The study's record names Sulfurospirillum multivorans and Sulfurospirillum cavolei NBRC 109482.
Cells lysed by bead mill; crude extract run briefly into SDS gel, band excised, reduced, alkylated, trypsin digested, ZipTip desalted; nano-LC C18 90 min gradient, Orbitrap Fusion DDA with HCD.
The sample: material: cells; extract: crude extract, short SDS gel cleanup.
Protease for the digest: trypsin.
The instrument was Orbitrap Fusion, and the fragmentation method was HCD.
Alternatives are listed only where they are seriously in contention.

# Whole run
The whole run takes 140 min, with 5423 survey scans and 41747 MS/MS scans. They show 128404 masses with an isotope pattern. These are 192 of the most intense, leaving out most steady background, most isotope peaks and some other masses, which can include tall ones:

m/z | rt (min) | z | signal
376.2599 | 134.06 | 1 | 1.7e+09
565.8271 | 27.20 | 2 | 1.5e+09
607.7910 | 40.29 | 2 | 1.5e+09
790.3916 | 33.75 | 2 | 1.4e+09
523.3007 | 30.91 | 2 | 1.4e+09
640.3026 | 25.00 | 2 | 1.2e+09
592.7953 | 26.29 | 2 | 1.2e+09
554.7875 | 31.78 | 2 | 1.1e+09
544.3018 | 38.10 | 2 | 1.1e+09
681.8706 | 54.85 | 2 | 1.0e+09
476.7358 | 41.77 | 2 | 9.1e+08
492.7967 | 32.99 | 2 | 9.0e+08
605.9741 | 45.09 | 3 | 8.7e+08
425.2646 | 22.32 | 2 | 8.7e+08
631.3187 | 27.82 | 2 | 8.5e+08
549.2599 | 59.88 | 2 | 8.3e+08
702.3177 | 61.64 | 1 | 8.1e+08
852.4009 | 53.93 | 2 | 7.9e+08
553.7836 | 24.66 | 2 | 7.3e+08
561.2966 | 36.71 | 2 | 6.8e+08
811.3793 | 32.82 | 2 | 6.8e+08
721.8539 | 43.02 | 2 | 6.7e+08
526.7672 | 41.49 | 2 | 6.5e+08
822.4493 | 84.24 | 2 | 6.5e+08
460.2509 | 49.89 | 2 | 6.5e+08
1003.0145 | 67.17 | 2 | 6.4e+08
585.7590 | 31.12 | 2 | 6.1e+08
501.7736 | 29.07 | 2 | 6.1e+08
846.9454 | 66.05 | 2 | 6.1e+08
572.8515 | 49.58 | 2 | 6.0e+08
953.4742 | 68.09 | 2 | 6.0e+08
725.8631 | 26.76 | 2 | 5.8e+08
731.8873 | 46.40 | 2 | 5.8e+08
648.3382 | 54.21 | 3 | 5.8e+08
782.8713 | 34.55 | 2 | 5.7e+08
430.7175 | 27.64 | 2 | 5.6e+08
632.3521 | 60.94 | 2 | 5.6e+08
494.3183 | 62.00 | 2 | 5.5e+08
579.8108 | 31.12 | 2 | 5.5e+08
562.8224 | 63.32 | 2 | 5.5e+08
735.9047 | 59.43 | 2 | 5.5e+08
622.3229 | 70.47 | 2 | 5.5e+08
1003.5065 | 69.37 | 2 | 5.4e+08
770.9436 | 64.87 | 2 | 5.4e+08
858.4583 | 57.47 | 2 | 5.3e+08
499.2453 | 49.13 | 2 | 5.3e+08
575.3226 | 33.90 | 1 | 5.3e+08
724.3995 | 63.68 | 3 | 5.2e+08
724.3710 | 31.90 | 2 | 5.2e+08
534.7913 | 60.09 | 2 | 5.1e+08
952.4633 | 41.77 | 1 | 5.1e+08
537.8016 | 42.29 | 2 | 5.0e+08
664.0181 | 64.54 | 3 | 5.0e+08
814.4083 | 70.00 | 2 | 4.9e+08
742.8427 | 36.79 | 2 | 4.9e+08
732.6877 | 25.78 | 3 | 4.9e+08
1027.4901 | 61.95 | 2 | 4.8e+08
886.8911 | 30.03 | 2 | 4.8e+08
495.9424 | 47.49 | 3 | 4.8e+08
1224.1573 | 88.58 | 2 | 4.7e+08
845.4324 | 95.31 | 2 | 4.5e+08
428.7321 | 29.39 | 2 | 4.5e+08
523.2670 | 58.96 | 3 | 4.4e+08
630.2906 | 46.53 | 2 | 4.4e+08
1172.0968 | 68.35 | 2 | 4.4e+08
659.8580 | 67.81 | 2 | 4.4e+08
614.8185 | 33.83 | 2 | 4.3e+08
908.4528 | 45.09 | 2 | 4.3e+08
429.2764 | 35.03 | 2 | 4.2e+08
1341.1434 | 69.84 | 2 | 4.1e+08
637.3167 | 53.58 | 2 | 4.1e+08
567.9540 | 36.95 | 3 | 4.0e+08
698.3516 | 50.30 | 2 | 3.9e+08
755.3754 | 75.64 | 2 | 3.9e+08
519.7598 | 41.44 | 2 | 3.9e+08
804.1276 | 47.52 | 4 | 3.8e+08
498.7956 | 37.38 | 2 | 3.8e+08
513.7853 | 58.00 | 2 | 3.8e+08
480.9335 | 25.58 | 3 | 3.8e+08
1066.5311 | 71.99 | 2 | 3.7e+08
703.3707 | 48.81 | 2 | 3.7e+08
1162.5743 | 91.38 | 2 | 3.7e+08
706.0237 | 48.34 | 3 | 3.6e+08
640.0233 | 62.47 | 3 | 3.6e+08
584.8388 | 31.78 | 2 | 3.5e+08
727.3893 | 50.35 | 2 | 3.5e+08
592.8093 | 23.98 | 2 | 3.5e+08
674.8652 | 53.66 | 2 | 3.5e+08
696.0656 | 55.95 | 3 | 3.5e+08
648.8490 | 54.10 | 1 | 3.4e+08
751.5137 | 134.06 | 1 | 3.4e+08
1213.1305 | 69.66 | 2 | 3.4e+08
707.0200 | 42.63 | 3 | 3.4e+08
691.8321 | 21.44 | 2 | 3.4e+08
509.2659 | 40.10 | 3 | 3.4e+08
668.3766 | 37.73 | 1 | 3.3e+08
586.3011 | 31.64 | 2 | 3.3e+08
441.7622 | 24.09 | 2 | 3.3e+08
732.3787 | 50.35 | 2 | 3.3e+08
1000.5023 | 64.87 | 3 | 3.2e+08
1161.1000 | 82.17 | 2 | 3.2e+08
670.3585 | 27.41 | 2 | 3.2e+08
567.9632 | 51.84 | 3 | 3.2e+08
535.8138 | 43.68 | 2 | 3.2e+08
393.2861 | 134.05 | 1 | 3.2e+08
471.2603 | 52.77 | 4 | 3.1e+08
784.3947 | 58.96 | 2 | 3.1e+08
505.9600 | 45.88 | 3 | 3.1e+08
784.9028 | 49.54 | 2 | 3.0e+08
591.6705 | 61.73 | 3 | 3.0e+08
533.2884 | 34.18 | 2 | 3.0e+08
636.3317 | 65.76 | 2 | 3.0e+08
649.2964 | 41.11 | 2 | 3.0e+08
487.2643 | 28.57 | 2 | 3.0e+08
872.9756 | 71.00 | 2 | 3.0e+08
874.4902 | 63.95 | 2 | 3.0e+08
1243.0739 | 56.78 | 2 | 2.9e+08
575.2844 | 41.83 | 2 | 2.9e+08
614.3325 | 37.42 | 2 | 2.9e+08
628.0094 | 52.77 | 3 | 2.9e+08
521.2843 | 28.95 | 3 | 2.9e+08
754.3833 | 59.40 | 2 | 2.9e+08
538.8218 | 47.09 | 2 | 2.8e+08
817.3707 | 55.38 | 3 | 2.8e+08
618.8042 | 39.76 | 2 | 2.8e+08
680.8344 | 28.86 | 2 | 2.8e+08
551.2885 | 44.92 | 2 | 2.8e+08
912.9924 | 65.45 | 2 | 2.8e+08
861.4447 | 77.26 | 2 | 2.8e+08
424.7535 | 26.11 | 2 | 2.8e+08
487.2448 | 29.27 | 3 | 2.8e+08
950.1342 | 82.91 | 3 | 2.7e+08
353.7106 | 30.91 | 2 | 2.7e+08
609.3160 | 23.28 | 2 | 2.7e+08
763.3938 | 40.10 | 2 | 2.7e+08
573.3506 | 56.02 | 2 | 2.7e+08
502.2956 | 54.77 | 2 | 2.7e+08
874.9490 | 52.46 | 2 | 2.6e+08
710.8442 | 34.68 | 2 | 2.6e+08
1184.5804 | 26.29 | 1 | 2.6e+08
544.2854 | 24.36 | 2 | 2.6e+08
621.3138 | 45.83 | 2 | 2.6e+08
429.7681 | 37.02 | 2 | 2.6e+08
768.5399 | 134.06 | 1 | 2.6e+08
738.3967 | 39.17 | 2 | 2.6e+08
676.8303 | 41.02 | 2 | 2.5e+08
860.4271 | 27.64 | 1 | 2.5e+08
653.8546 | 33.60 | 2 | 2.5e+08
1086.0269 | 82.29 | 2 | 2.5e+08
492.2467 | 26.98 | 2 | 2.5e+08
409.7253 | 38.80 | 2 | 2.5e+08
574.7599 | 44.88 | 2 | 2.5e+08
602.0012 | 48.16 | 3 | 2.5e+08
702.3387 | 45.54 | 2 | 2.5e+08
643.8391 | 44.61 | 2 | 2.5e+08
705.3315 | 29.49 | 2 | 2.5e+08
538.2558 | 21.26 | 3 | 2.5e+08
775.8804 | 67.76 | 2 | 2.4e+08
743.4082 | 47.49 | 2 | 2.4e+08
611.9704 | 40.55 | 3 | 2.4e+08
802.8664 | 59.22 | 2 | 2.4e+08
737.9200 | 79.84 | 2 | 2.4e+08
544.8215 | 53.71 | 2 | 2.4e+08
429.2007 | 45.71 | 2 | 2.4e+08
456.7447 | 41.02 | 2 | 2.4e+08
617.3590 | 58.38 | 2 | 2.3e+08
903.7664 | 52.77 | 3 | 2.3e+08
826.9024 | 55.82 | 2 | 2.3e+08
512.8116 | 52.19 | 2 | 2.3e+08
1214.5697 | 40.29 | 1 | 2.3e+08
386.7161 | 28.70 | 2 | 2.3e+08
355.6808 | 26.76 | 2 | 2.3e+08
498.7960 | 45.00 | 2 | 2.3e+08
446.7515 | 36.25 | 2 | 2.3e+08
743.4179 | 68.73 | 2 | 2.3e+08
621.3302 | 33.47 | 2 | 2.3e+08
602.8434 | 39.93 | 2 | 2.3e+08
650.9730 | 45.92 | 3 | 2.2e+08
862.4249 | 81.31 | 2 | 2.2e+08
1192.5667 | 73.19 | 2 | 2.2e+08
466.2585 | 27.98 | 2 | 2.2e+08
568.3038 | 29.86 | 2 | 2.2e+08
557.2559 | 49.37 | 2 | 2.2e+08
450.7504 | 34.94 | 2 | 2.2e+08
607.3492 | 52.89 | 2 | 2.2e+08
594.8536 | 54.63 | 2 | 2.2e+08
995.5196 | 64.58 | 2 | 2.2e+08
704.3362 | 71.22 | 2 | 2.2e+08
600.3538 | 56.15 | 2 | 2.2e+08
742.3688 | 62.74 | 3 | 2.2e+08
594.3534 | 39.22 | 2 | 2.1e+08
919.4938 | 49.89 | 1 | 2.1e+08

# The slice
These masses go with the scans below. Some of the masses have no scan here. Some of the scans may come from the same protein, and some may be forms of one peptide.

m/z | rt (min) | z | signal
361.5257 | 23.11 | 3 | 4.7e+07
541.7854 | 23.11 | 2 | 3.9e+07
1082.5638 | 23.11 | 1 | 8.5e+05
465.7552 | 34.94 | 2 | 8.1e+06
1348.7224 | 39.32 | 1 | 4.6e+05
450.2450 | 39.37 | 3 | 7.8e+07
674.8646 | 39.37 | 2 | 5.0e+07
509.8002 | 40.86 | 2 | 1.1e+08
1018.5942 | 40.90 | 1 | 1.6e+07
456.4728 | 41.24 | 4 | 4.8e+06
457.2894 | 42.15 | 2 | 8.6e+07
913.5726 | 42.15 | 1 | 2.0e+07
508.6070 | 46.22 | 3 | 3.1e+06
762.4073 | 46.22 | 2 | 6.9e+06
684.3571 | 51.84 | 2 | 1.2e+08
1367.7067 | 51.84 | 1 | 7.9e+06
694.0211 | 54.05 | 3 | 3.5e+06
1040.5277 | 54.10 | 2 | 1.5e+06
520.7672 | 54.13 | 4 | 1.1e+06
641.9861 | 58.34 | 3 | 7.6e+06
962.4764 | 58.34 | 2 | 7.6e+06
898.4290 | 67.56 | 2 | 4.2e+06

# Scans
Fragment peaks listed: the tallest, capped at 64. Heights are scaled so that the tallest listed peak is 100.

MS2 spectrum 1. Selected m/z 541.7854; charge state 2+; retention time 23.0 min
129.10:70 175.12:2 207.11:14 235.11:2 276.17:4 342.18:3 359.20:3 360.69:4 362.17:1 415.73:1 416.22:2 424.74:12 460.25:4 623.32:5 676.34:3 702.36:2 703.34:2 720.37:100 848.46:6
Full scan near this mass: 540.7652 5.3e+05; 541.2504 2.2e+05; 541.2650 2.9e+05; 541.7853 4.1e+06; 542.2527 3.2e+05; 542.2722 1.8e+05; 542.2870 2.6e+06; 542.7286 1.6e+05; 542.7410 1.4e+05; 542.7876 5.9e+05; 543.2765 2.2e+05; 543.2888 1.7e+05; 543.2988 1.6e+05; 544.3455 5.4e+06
Suggested sequence: SFKPYTPSR
Estimated probability: 0.99
From: Large ribosomal subunit protein uL2 (rplB, A0AA86AND8)
Peak annotations:
y1 175.12
a2 207.11
b2 235.11
internal FK 276.17
y3-NH3 342.18
y3 359.20
y6²⁺ 360.69
internal PYT 362.17
y7-H2O²⁺ 415.73
y7-NH3²⁺ 416.22
y7²⁺ 424.74
b4 460.25
b5 623.32
y6-H2O 702.36
y6-NH3 703.34
y6 720.37
y7 848.46

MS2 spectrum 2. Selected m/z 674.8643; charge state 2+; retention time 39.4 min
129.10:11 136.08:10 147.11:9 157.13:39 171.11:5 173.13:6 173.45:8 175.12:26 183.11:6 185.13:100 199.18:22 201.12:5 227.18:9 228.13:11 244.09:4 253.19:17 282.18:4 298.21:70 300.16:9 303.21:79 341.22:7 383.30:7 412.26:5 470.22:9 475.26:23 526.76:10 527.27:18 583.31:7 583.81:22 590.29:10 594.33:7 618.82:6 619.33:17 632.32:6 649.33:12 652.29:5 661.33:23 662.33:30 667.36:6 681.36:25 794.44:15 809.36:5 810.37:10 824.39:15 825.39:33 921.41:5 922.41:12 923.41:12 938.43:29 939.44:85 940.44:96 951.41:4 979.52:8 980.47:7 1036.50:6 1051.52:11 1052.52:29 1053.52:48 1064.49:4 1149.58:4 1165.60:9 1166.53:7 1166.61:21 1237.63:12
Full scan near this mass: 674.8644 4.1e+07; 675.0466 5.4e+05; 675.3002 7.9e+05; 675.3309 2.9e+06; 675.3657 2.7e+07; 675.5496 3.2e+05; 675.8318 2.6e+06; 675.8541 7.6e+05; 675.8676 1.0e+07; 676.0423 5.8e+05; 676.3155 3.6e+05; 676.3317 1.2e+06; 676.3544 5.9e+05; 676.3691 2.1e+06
Suggested sequence: IALINYADGDKR
Estimated probability: 0.99
From: Large ribosomal subunit protein uL2 (rplB, A0AA86AND8)
Peak annotations:
imm(Y) 136.08
a2 157.13
y1 175.12
b2 185.13
internal ADG 244.09
b3 298.21
y2 303.21
internal LIN 341.22
internal ALIN 412.26
y4 475.26
y5 590.29
y6 661.33
y7 824.39
y8-NH3 921.41
y8 938.43
y9 1051.52
Further peaks fit a co-eluting peptide: IGGGSGQISGGFSVK [z=2] - y1 147.11, b2 171.11, b3 228.13, y6 594.33, y7 681.36, y8 794.44, y10 979.52

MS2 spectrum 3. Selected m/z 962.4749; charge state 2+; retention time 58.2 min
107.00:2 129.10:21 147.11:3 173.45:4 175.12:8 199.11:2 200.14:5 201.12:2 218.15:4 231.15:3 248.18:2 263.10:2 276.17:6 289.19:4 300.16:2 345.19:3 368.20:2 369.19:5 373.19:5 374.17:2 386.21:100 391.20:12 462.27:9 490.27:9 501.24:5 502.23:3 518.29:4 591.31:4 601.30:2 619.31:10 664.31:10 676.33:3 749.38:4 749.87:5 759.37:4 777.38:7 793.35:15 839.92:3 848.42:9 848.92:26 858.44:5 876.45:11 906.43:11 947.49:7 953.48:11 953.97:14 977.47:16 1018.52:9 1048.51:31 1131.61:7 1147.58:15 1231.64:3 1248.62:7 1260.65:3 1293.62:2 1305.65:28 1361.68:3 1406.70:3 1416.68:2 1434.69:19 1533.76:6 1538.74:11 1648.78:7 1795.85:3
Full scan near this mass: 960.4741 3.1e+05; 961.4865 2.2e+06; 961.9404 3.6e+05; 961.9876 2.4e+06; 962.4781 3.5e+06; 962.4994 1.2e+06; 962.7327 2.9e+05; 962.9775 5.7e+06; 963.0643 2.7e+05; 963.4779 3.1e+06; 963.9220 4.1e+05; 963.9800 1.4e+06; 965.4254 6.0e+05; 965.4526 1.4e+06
Suggested sequence: KFDVEGTVAAIEYDPNR
Estimated probability: 0.99
From: Large ribosomal subunit protein uL2 (rplB, A0AA86AND8)
Peak annotations:
y1 175.12
internal TV 201.12
a2 248.18
internal FD 263.10
b2 276.17
y3-H2O 368.20
y3-NH3 369.19
b3-H2O 373.19
b3-NH3 374.17
y3 386.21
b3 391.20
a4 462.27
b4 490.27
y4 501.24
a5 591.31
b5-H2O 601.30
b5 619.31
y5 664.31
b6 676.33
b7-H2O 759.37
b7 777.38
y6 793.35
b8-H2O 858.44
b8 876.45
y7 906.43
b9 947.49
parent-H2O²⁺ 953.48
parent-H2O²⁺ 13C 953.97
y8 977.47
b10 1018.52
y9 1048.51
b11 1131.61
y10 1147.58
y11 1248.62
b12 1260.65
y12 1305.65
b13-NH3 1406.70
y13-H2O 1416.68
y13 1434.69
y14 1533.76
b14 1538.74
y15 1648.78
y16 1795.85

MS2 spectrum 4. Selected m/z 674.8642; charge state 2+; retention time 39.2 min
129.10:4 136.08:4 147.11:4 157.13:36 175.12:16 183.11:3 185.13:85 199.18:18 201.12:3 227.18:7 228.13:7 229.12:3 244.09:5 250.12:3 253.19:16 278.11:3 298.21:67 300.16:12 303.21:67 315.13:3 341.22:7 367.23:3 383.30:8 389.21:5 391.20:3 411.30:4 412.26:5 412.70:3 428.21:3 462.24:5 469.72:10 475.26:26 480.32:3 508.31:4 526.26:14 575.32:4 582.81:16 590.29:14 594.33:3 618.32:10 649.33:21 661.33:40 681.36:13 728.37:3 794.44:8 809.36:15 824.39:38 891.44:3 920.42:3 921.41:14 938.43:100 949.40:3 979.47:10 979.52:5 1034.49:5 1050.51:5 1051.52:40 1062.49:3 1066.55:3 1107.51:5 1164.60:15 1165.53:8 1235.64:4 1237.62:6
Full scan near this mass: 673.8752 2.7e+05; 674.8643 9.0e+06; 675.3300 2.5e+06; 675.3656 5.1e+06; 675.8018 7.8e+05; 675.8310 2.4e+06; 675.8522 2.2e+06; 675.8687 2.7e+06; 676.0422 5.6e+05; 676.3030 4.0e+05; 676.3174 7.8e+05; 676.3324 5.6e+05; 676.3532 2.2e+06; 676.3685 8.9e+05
Same precursor as scan 2 and at about the same time. The peaks in common include scan 2's y1, y2, y4, y5, y6, y7, y8 and y9.
Suggested sequence: IALINYADGDKR
Estimated probability: 0.99
From: Large ribosomal subunit protein uL2 (rplB, A0AA86AND8)
Peak annotations:
imm(Y) 136.08
a2 157.13
y1 175.12
b2 185.13
internal LI-CO 199.18
internal LI 227.18
internal ADG 244.09
internal NY-CO 250.12
internal NY 278.11
b3 298.21
y2 303.21
internal LIN 341.22
a4 383.30
internal INY 391.20
b4 411.30
internal ALIN 412.26
y7²⁺ 412.70
internal INYA 462.24
y8²⁺ 469.72
y4 475.26
b5-NH3 508.31
y9²⁺ 526.26
y10²⁺ 582.81
y5 590.29
y11²⁺ 618.32
y6 661.33
y7 824.39
y8-H2O 920.42
y8-NH3 921.41
y8 938.43
y9-NH3 1034.49
y9 1051.52
y10 1164.60
y11 1235.64
Further peaks fit a co-eluting peptide: IGGGSGQISGGFSVK [z=2] - y1 147.11, b3 228.13, y6 594.33, y7 681.36, y8 794.44, y10 979.52, y11 1066.55, y14 1237.62

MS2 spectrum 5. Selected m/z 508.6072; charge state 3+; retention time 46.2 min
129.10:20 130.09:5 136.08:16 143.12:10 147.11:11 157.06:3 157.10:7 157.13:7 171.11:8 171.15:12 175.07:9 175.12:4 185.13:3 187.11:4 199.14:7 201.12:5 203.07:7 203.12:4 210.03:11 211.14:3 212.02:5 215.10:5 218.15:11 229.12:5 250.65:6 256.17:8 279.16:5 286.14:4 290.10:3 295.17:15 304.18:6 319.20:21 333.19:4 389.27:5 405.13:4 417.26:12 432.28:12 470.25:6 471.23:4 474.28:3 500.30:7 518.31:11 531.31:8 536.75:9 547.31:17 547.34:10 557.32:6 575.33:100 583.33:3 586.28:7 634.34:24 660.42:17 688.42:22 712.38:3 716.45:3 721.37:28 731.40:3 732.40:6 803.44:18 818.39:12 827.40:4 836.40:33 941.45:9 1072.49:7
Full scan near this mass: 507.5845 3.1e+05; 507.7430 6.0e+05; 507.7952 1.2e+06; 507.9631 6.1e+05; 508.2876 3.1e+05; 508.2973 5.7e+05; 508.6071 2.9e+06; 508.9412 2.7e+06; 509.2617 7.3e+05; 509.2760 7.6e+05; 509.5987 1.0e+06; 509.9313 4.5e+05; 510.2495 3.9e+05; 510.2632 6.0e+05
Suggested sequence: RFLTGLDSSDITAK
Estimated probability: 0.99
From: Large ribosomal subunit protein uL2 (rplB, A0AA86AND8)
Peak annotations:
y1-H2O 129.10
y1-NH3 130.09
internal GL-CO 143.12
y1 147.11
internal SS-H2O 157.06
internal GL 171.11
internal SS 175.07
y2-NH3 201.12
internal DS 203.07
y2 218.15
internal LD 229.12
b4-H2O²⁺ 250.65
b5-H2O²⁺ 279.16
internal GLD 286.14
internal DSS 290.10
b2 304.18
y3 319.20
a3 389.27
internal DSSD 405.13
b3 417.26
y4 432.28
b4-H2O 500.30
b4 518.31
y5 547.31
a5 547.34
b5-H2O 557.32
b5 575.33
y6 634.34
a6 660.42
b6 688.42
y7 721.37
b7 803.44
y8-H2O 818.39
y8 836.40

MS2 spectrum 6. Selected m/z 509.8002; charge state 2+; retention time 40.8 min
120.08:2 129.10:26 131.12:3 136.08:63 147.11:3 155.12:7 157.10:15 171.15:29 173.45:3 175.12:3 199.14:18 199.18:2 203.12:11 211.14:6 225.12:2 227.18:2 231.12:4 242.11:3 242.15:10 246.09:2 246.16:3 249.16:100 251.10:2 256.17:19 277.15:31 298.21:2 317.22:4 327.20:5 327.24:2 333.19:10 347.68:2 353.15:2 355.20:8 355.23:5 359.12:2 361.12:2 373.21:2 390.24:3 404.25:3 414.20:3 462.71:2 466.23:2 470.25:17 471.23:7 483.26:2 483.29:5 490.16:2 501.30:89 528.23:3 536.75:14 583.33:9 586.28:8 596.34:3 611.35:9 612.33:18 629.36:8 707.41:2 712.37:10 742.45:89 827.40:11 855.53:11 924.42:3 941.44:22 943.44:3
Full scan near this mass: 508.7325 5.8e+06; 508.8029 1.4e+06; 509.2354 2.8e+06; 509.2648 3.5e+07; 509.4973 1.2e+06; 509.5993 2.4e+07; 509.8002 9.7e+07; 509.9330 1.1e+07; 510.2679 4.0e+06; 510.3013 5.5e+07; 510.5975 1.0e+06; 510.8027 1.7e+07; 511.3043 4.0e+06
Suggested sequence: YILQPSGLK
Estimated probability: 0.99
From: Large ribosomal subunit protein uL2 (rplB, A0AA86AND8)
Peak annotations:
y1-H2O 129.10
imm(Y) 136.08
y1 147.11
internal IL-CO 199.18
internal IL 227.18
internal PSG 242.11
y5-H2O²⁺ 242.15
a2 249.16
b2 277.15
y3 317.22
internal PSGL 355.20
b3 390.24
y4 404.25
y5-H2O 483.29
y5 501.30
y6-H2O 611.35
y6-NH3 612.33
y6 629.36
y7 742.45
y8 855.53
Further peaks fit a co-eluting peptide: GVVVVMNDEIHSAR [z=3] - b2 157.10, y1 175.12, y2 246.16, b3 256.17, y3 333.19, b4 355.23, y4 470.25, y5 583.33, y6 712.37, y7 827.40, y8 941.44

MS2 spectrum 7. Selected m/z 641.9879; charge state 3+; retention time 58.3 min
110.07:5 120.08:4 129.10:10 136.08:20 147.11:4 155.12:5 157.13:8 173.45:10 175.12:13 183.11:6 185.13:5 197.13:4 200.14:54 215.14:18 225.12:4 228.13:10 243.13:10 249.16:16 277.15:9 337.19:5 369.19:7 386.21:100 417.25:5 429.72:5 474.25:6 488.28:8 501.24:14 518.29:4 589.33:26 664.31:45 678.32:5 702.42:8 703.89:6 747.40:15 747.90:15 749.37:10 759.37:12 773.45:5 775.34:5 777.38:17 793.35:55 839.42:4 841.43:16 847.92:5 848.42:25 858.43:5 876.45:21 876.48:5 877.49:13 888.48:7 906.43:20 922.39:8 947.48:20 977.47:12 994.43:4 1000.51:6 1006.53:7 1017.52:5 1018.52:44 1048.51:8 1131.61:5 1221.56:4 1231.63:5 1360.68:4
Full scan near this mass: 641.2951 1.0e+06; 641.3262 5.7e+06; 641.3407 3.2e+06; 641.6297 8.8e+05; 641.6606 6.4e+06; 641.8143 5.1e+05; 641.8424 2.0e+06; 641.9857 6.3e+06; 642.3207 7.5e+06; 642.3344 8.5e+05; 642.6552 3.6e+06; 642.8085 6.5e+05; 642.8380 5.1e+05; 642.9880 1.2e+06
The same neutral mass as scan 3, at another charge and at about the same time. The peaks in common include scan 3's y1, y3, y4, y5, y6, y7, y8 and y9.
Suggested sequence: KFDVEGTVAAIEYDPNR
Estimated probability: 0.99
From: Large ribosomal subunit protein uL2 (rplB, A0AA86AND8)
Peak annotations:
imm(F) 120.08
imm(Y) 136.08
internal AI-CO 157.13
y1 175.12
internal AI 185.13
internal IE-CO 215.14
internal IE-H2O 225.12
internal IE 243.13
y3-NH3 369.19
y3 386.21
b8-H2O²⁺ 429.72
b9²⁺ 474.25
y4 501.24
y5 664.31
b7-H2O 759.37
y6-H2O 775.34
b7 777.38
y6 793.35
b8-H2O 858.43
b8 876.45
y7 906.43
b9 947.48
y8 977.47
b10-H2O 1000.51
b10 1018.52
y9 1048.51
b11 1131.61

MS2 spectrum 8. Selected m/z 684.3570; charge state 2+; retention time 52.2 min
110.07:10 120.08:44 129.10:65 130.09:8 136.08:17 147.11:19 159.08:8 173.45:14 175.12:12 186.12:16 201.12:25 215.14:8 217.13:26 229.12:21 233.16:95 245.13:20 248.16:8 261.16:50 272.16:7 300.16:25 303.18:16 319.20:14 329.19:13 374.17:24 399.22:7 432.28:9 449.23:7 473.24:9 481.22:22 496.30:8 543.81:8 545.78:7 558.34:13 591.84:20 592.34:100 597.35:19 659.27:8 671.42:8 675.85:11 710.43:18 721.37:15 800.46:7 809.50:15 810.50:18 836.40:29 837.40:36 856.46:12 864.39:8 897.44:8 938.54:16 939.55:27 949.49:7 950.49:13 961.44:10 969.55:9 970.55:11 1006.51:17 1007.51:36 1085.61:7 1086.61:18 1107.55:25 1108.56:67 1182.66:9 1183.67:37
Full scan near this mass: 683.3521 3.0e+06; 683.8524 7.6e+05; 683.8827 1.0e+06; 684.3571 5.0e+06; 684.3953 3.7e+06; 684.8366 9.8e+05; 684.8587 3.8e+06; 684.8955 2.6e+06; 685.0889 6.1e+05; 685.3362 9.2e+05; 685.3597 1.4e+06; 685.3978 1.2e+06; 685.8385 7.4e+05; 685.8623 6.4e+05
Against scan 5, this peptide measures about 156.10 Da lighter. The peaks in common include that scan's y1, y3, y4, y7 and y8. Moved by the same mass: that scan's b3 to 261.16 (b2 here).
Suggested sequence: FLTGLDSSDITAK
Estimated probability: 0.99
From: Large ribosomal subunit protein uL2 (rplB, A0AA86AND8)
Peak annotations:
imm(F) 120.08
y1-H2O 129.10
y1-NH3 130.09
y1 147.11
y2-NH3 201.12
a2 233.16
b2 261.16
internal LTG 272.16
y3 319.20
y4 432.28
y7 721.37
y8 836.40
y9 949.49
y10 1006.51
y11 1107.55

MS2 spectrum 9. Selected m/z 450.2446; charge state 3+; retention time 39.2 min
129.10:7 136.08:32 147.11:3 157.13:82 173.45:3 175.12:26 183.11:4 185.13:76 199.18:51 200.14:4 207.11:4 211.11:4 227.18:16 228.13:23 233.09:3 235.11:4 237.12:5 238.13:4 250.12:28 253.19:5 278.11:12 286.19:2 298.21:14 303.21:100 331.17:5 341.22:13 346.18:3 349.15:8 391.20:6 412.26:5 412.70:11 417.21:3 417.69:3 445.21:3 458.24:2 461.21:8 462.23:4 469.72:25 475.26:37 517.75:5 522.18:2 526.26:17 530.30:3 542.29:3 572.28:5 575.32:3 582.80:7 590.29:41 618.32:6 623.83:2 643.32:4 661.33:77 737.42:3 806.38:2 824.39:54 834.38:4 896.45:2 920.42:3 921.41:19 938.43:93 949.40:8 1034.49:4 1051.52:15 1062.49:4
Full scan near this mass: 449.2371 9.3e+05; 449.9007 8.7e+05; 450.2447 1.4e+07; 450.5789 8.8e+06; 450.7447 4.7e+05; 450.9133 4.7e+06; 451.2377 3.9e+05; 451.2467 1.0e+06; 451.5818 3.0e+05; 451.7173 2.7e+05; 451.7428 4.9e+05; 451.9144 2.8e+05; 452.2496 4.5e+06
Same neutral mass as scan 4, at another charge and at about the same time. Shared peaks include scan 4's y7, y7²⁺, y8, y8²⁺, y9, y9²⁺, y10²⁺ and y11²⁺.
Suggested sequence: IALINYADGDKR
Estimated probability: 0.99
From: Large ribosomal subunit protein uL2 (rplB, A0AA86AND8)
Peak annotations:
imm(Y) 136.08
a2 157.13
y1 175.12
b2 185.13
internal LI-CO 199.18
internal IN-CO 200.14
internal YA-CO 207.11
internal LI 227.18
internal IN 228.13
internal YA 235.11
y4²⁺ 238.13
internal NY-CO 250.12
internal NY 278.11
y2-NH3 286.19
b3 298.21
y2 303.21
y6²⁺ 331.17
internal LIN 341.22
internal NYA 349.15
internal INY 391.20
internal ALIN 412.26
y7²⁺ 412.70
y4-NH3 458.24
y8-NH3²⁺ 461.21
internal INYA 462.23
y8²⁺ 469.72
y4 475.26
y9-NH3²⁺ 517.75
y9²⁺ 526.26
y5-H2O 572.28
y10²⁺ 582.80
y5 590.29
y11²⁺ 618.32
y6-H2O 643.32
y6 661.33
y7-H2O 806.38
y7 824.39
y8-H2O 920.42
y8-NH3 921.41
y8 938.43
y9-NH3 1034.49
y9 1051.52

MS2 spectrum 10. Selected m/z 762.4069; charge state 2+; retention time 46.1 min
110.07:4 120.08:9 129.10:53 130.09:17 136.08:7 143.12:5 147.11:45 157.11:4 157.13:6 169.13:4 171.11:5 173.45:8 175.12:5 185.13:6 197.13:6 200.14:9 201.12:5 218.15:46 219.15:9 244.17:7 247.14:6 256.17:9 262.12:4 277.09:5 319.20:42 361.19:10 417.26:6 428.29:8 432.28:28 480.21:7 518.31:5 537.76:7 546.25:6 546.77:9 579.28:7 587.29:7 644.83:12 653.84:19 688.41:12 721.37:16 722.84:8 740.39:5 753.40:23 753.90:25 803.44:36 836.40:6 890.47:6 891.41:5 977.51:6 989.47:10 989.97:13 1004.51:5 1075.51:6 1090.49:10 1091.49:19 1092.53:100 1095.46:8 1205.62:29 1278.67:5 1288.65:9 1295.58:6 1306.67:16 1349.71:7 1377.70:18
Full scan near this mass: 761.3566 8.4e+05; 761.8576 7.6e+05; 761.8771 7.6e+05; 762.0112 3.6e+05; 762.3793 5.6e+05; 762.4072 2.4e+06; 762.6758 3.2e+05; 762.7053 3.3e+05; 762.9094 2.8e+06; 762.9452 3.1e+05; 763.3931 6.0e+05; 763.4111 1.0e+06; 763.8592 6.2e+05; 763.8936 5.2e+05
The same neutral mass as scan 5, at another charge and at about the same time. Shared peaks include that scan's b6, b7, y1, y2, y3, y4, y7 and y8.
Suggested sequence: RFLTGLDSSDITAK
Estimated probability: 0.99
From: Large ribosomal subunit protein uL2 (rplB, A0AA86AND8)
Peak annotations:
imm(F) 120.08
y1-H2O 129.10
y1-NH3 130.09
internal GL-CO 143.12
y1 147.11
internal GL 171.11
y2-H2O 200.14
y2-NH3 201.12
y2 218.15
y3 319.20
y7²⁺ 361.19
b3 417.26
y4 432.28
b4 518.31
b10-H2O²⁺ 537.76
b10²⁺ 546.77
b12-H2O²⁺ 644.83
b12²⁺ 653.84
b6 688.41
y7 721.37
parent-H2O²⁺ 753.40
parent-NH3²⁺ 753.90
b7 803.44
y8 836.40
b8 890.47
b9 977.51
y10-NH3 989.47
b10-NH3 1075.51
b10 1092.53
b11 1205.62
a12 1278.67
b12-H2O 1288.65
b12 1306.67
y13-H2O 1349.71
b13 1377.70

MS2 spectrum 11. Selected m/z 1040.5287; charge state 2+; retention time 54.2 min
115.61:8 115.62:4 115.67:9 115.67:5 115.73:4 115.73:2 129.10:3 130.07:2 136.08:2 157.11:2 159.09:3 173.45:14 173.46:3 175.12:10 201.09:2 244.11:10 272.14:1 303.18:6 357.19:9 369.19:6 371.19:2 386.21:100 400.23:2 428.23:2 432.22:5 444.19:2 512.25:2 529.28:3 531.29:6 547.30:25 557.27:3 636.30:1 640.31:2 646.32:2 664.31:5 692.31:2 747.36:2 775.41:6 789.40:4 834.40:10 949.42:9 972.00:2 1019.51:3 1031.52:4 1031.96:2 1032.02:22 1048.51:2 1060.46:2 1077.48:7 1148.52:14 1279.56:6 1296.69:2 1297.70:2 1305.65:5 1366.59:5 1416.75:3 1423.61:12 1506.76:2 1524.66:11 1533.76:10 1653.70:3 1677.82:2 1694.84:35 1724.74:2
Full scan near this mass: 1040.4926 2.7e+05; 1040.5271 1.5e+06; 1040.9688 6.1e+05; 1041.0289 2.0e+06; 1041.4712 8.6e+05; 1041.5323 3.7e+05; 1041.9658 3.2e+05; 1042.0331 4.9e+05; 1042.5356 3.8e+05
Compared with scan 7, this peptide measures about 156.10 Da heavier. The peaks in common include scan 7's y1, y3, y5 and y9.
Suggested sequence: RKFDVEGTVAAIEYDPNR
Estimated probability: 0.90
From: Large ribosomal subunit protein uL2 (rplB, A0AA86AND8)
Peak annotations:
imm(Y) 136.08
y1-H2O 157.11
y1 175.12
y2-NH3 272.14
y3-NH3 369.19
y3 386.21
b4 547.30
y5 664.31
b6 775.41
parent-H2O²⁺ 1031.52
parent-NH3²⁺ 1032.02
y9 1048.51
y12 1305.65
b13 1416.75
y14 1533.76
b15-NH3 1677.82
b15 1694.84
Further peaks fit a co-eluting peptide: WGLAETGSMAQDSTDVEQR [z=2] - b2 244.11, y2 303.18, b3 357.19, b4 428.23, y3 432.22, y4 531.29, b5 557.27, y5 646.32, y6 747.36, y7 834.40, y8 949.42, y9 1077.48, y10 1148.52, y11 1279.56, y12 1366.59, y13 1423.61, y14 1524.66, y15 1653.70, y16 1724.74

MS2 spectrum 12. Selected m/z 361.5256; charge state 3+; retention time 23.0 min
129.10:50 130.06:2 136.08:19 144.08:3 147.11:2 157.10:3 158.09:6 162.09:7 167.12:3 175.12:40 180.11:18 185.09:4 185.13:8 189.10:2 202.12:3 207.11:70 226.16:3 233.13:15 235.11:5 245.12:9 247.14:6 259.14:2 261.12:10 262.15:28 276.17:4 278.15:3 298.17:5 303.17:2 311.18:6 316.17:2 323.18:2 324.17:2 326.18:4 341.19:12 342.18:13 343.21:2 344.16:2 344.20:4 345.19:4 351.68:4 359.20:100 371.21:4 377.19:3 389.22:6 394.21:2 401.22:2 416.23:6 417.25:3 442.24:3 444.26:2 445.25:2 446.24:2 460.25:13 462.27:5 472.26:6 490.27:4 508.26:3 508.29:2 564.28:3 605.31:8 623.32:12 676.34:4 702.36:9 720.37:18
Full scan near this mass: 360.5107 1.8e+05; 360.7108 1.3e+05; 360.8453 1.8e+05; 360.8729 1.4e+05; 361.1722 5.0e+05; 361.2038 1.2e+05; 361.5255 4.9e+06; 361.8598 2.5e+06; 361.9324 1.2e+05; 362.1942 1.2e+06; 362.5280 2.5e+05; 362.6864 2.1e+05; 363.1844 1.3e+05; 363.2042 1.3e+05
Same neutral mass as scan 1, in a different charge state and at about the same time. The peaks in common include that scan's b2, b4, b5, y1, y3 and y6.
Suggested sequence: SFKPYTPSR
Estimated probability: 0.99
From: Large ribosomal subunit protein uL2 (rplB, A0AA86AND8)
Peak annotations:
imm(Y) 136.08
internal PS-CO 157.10
y1-NH3 158.09
y1 175.12
y3²⁺ 180.11
internal PS 185.09
a2 207.11
internal KP 226.16
internal PY-CO 233.13
b2 235.11
y2-NH3 245.12
internal PY 261.12
y2 262.15
internal FK 276.17
y3-H2O 341.19
y3-NH3 342.18
b3-H2O 345.19
y6-H2O²⁺ 351.68
y3 359.20
internal KPY 389.22
y7-NH3²⁺ 416.23
b4-H2O 442.24
b4 460.25
internal KPYT 490.27
b5-H2O 605.31
b5 623.32
y6-H2O 702.36
y6 720.37

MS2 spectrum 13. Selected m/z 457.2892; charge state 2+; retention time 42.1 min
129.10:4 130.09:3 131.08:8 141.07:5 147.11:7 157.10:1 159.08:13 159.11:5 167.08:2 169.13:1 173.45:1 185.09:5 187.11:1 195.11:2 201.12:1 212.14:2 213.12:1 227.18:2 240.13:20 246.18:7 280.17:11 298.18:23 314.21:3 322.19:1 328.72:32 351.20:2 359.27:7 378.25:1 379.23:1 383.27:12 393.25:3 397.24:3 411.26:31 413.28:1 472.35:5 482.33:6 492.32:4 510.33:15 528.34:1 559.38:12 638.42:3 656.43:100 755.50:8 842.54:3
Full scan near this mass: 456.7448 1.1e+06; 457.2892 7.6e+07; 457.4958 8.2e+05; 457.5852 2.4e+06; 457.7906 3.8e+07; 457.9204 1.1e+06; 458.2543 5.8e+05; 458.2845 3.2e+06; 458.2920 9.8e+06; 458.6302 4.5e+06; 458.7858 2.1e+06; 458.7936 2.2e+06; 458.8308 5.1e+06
Suggested sequence: ASVPSLLVK
Estimated probability: 0.99
From: Large ribosomal subunit protein uL2 (rplB, A0AA86AND8)
Peak annotations:
y1-H2O 129.10
y1-NH3 130.09
a2 131.08
b2-H2O 141.07
y1 147.11
internal PS-CO 157.10
b2 159.08
internal SV-CO 159.11
internal PS-H2O 167.08
internal PS 185.09
internal SV 187.11
internal SL 201.12
internal LL 227.18
b3-H2O 240.13
y2 246.18
internal PSL-H2O 280.17
internal PSL 298.18
internal SLL 314.21
y6²⁺ 328.72
y3 359.27
y7²⁺ 378.25
internal VPSL 397.24
internal PSLL 411.26
internal SLLV 413.28
y4 472.35
internal PSLLV 510.33
y5 559.38
y6-H2O 638.42
y6 656.43
y7 755.50
y8 842.54

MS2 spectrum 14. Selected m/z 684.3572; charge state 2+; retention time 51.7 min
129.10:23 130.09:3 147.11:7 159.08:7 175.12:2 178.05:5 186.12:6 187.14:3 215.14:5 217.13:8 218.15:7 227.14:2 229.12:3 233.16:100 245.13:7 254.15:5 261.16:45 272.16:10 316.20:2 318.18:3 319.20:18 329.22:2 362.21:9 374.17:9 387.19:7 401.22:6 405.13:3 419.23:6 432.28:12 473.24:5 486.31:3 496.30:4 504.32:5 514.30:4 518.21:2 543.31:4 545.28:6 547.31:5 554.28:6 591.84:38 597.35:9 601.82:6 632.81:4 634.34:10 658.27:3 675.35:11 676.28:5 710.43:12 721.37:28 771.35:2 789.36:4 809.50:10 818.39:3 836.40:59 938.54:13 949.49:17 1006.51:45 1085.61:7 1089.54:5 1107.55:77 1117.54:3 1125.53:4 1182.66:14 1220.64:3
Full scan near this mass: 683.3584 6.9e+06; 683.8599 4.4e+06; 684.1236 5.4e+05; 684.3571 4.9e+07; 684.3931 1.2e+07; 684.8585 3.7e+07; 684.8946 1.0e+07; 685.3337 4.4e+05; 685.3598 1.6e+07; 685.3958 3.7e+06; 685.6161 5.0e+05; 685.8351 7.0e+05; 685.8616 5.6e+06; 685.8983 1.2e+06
The same precursor as scan 8 and at about the same time. Shared peaks include scan 8's y1, y3, y4, y7, y8, y9, y10 and y11.
Suggested sequence: FLTGLDSSDITAK
Estimated probability: 0.99
From: Large ribosomal subunit protein uL2 (rplB, A0AA86AND8)
Peak annotations:
y1-H2O 129.10
y1-NH3 130.09
y1 147.11
internal TG 159.08
internal LT-CO 187.14
internal LT 215.14
y2 218.15
internal LD 229.12
a2 233.16
internal LTG-H2O 254.15
b2 261.16
internal LTG 272.16
y3 319.20
b3 362.21
internal TGLD 387.19
b4-H2O 401.22
internal DSSD 405.13
b4 419.23
y4 432.28
b5-H2O 514.30
y11-H2O²⁺ 545.28
y5 547.31
y11²⁺ 554.28
y12-H2O²⁺ 601.82
y6 634.34
parent-H2O²⁺ 675.35
y7 721.37
y8-H2O 818.39
y8 836.40
y9 949.49
y10 1006.51
y11-H2O 1089.54
y11 1107.55
y12 1220.64

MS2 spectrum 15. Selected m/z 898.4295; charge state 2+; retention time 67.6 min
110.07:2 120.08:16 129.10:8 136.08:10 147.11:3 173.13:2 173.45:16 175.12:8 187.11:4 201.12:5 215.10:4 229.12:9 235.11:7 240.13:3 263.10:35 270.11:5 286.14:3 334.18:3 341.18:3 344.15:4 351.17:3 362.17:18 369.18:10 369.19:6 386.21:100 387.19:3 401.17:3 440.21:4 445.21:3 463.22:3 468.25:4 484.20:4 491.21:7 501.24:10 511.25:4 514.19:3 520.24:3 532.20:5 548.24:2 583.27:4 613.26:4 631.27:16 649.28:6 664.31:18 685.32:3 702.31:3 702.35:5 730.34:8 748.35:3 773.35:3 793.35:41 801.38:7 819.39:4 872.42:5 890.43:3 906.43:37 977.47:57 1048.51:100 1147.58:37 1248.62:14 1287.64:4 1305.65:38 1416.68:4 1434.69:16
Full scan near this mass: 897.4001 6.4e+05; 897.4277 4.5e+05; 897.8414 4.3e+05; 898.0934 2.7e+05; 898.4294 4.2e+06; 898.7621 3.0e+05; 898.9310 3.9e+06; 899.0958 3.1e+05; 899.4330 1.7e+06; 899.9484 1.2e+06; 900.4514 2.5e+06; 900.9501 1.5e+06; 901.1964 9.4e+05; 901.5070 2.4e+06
Against scan 3, the neutral mass is about 128.09 Da lighter. Shared peaks include that scan's y6, y7, y8, y9, y10, y11, y12 and y13. Shifted by that mass: that scan's b3 to 263.10 (b2 here), b4 to 362.17 (b3 here), b5 to 491.21 (b4 here), b6 to 548.24 (b5 here), b7 to 649.28 (b6 here).
Suggested sequence: FDVEGTVAAIEYDPNR
Estimated probability: 0.99
From: Large ribosomal subunit protein uL2 (rplB, A0AA86AND8)
Peak annotations:
imm(F) 120.08
imm(Y) 136.08
internal TV-CO 173.13
y1 175.12
internal DV-CO 187.11
internal TV 201.12
internal DV 215.10
internal VE 229.12
a2 235.11
b2 263.10
internal VEG 286.14
a3 334.18
internal DVE 344.15
b3 362.17
y3-NH3 369.19
y3 386.21
internal VEGT 387.19
internal DVEG 401.17
a4 463.22
b4 491.21
y4 501.24
a5 520.24
b5 548.24
b6-H2O 631.27
b6 649.28
y5 664.31
b7-H2O 730.34
b7 748.35
y6 793.35
b8-H2O 801.38
b8 819.39
b9-H2O 872.42
b9 890.43
y7 906.43
y8 977.47
y9 1048.51
y10 1147.58
y11 1248.62
y12-H2O 1287.64
y12 1305.65
y13-H2O 1416.68
y13 1434.69

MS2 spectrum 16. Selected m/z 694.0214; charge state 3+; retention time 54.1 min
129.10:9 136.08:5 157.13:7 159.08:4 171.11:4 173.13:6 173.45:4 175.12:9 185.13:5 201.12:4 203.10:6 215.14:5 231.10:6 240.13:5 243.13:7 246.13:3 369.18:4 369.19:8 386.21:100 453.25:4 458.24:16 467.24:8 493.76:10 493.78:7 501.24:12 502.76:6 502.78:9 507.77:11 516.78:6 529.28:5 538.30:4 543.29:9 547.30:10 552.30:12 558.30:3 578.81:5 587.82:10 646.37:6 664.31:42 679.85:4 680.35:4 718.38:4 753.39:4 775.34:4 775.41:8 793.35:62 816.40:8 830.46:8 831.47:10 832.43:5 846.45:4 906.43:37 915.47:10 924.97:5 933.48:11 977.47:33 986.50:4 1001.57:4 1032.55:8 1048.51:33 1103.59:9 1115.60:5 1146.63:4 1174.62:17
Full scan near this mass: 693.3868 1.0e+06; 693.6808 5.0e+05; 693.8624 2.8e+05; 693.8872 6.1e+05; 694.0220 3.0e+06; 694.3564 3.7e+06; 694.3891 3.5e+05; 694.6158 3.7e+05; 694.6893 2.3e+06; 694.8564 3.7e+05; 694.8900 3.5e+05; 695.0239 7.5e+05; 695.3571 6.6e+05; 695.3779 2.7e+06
Same neutral mass as scan 11, in a different charge state and at about the same time. Recurring here: scan 11's b4, b6, y1, y3, y5 and y9.
Suggested sequence: RKFDVEGTVAAIEYDPNR
Estimated probability: 0.99
From: Large ribosomal subunit protein uL2 (rplB, A0AA86AND8)
Peak annotations:
imm(Y) 136.08
internal AI-CO 157.13
internal GT 159.08
internal VA 171.11
internal TV-CO 173.13
y1 175.12
internal AI 185.13
internal TV 201.12
internal IE-CO 215.14
internal IE 243.13
y3-NH3 369.19
y3 386.21
b8-H2O²⁺ 458.24
b8²⁺ 467.24
y4 501.24
b9-H2O²⁺ 507.77
b9²⁺ 516.78
b10-H2O²⁺ 543.29
b4 547.30
b10²⁺ 552.30
b11-H2O²⁺ 578.81
b11²⁺ 587.82
b5 646.37
y5 664.31
y6-H2O 775.34
b6 775.41
y6 793.35
b7 832.43
y7 906.43
b8-H2O 915.47
b8 933.48
y8 977.47
b9 1032.55
y9 1048.51
b10 1103.59
a11 1146.63
b11 1174.62

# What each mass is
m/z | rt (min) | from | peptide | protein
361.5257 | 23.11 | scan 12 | SFKPYTPSR | rplB
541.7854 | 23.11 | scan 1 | SFKPYTPSR | rplB
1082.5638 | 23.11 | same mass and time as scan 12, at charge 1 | SFKPYTPSR | rplB
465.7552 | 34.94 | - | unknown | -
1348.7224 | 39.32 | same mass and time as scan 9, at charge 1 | IALINYADGDKR | rplB
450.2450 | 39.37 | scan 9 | IALINYADGDKR | rplB
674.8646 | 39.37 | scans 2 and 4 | IALINYADGDKR | rplB
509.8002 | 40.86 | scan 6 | YILQPSGLK | rplB
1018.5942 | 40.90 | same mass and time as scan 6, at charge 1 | YILQPSGLK | rplB
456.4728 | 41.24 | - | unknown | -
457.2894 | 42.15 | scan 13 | ASVPSLLVK | rplB
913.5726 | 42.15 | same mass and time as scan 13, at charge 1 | ASVPSLLVK | rplB
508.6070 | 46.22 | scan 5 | RFLTGLDSSDITAK | rplB
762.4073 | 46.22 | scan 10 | RFLTGLDSSDITAK | rplB
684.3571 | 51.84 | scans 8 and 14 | FLTGLDSSDITAK | rplB
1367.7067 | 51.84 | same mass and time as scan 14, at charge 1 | FLTGLDSSDITAK | rplB
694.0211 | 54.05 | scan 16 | RKFDVEGTVAAIEYDPNR | rplB
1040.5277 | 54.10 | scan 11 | RKFDVEGTVAAIEYDPNR | rplB
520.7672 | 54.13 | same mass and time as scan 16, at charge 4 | RKFDVEGTVAAIEYDPNR | rplB
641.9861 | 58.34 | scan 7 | KFDVEGTVAAIEYDPNR | rplB
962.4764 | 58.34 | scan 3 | KFDVEGTVAAIEYDPNR | rplB
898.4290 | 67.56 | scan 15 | FDVEGTVAAIEYDPNR | rplB

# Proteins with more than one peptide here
- Scans 1, 2, 3, 4, 5, 6, 7, 8, 9, 10, 11, 12, 13, 14, 15 and 16: 9 peptides of Large ribosomal subunit protein uL2 (rplB, A0AA86AND8). These scans cover residues 5-36, 70-87 and 91-111 of its 276 residues.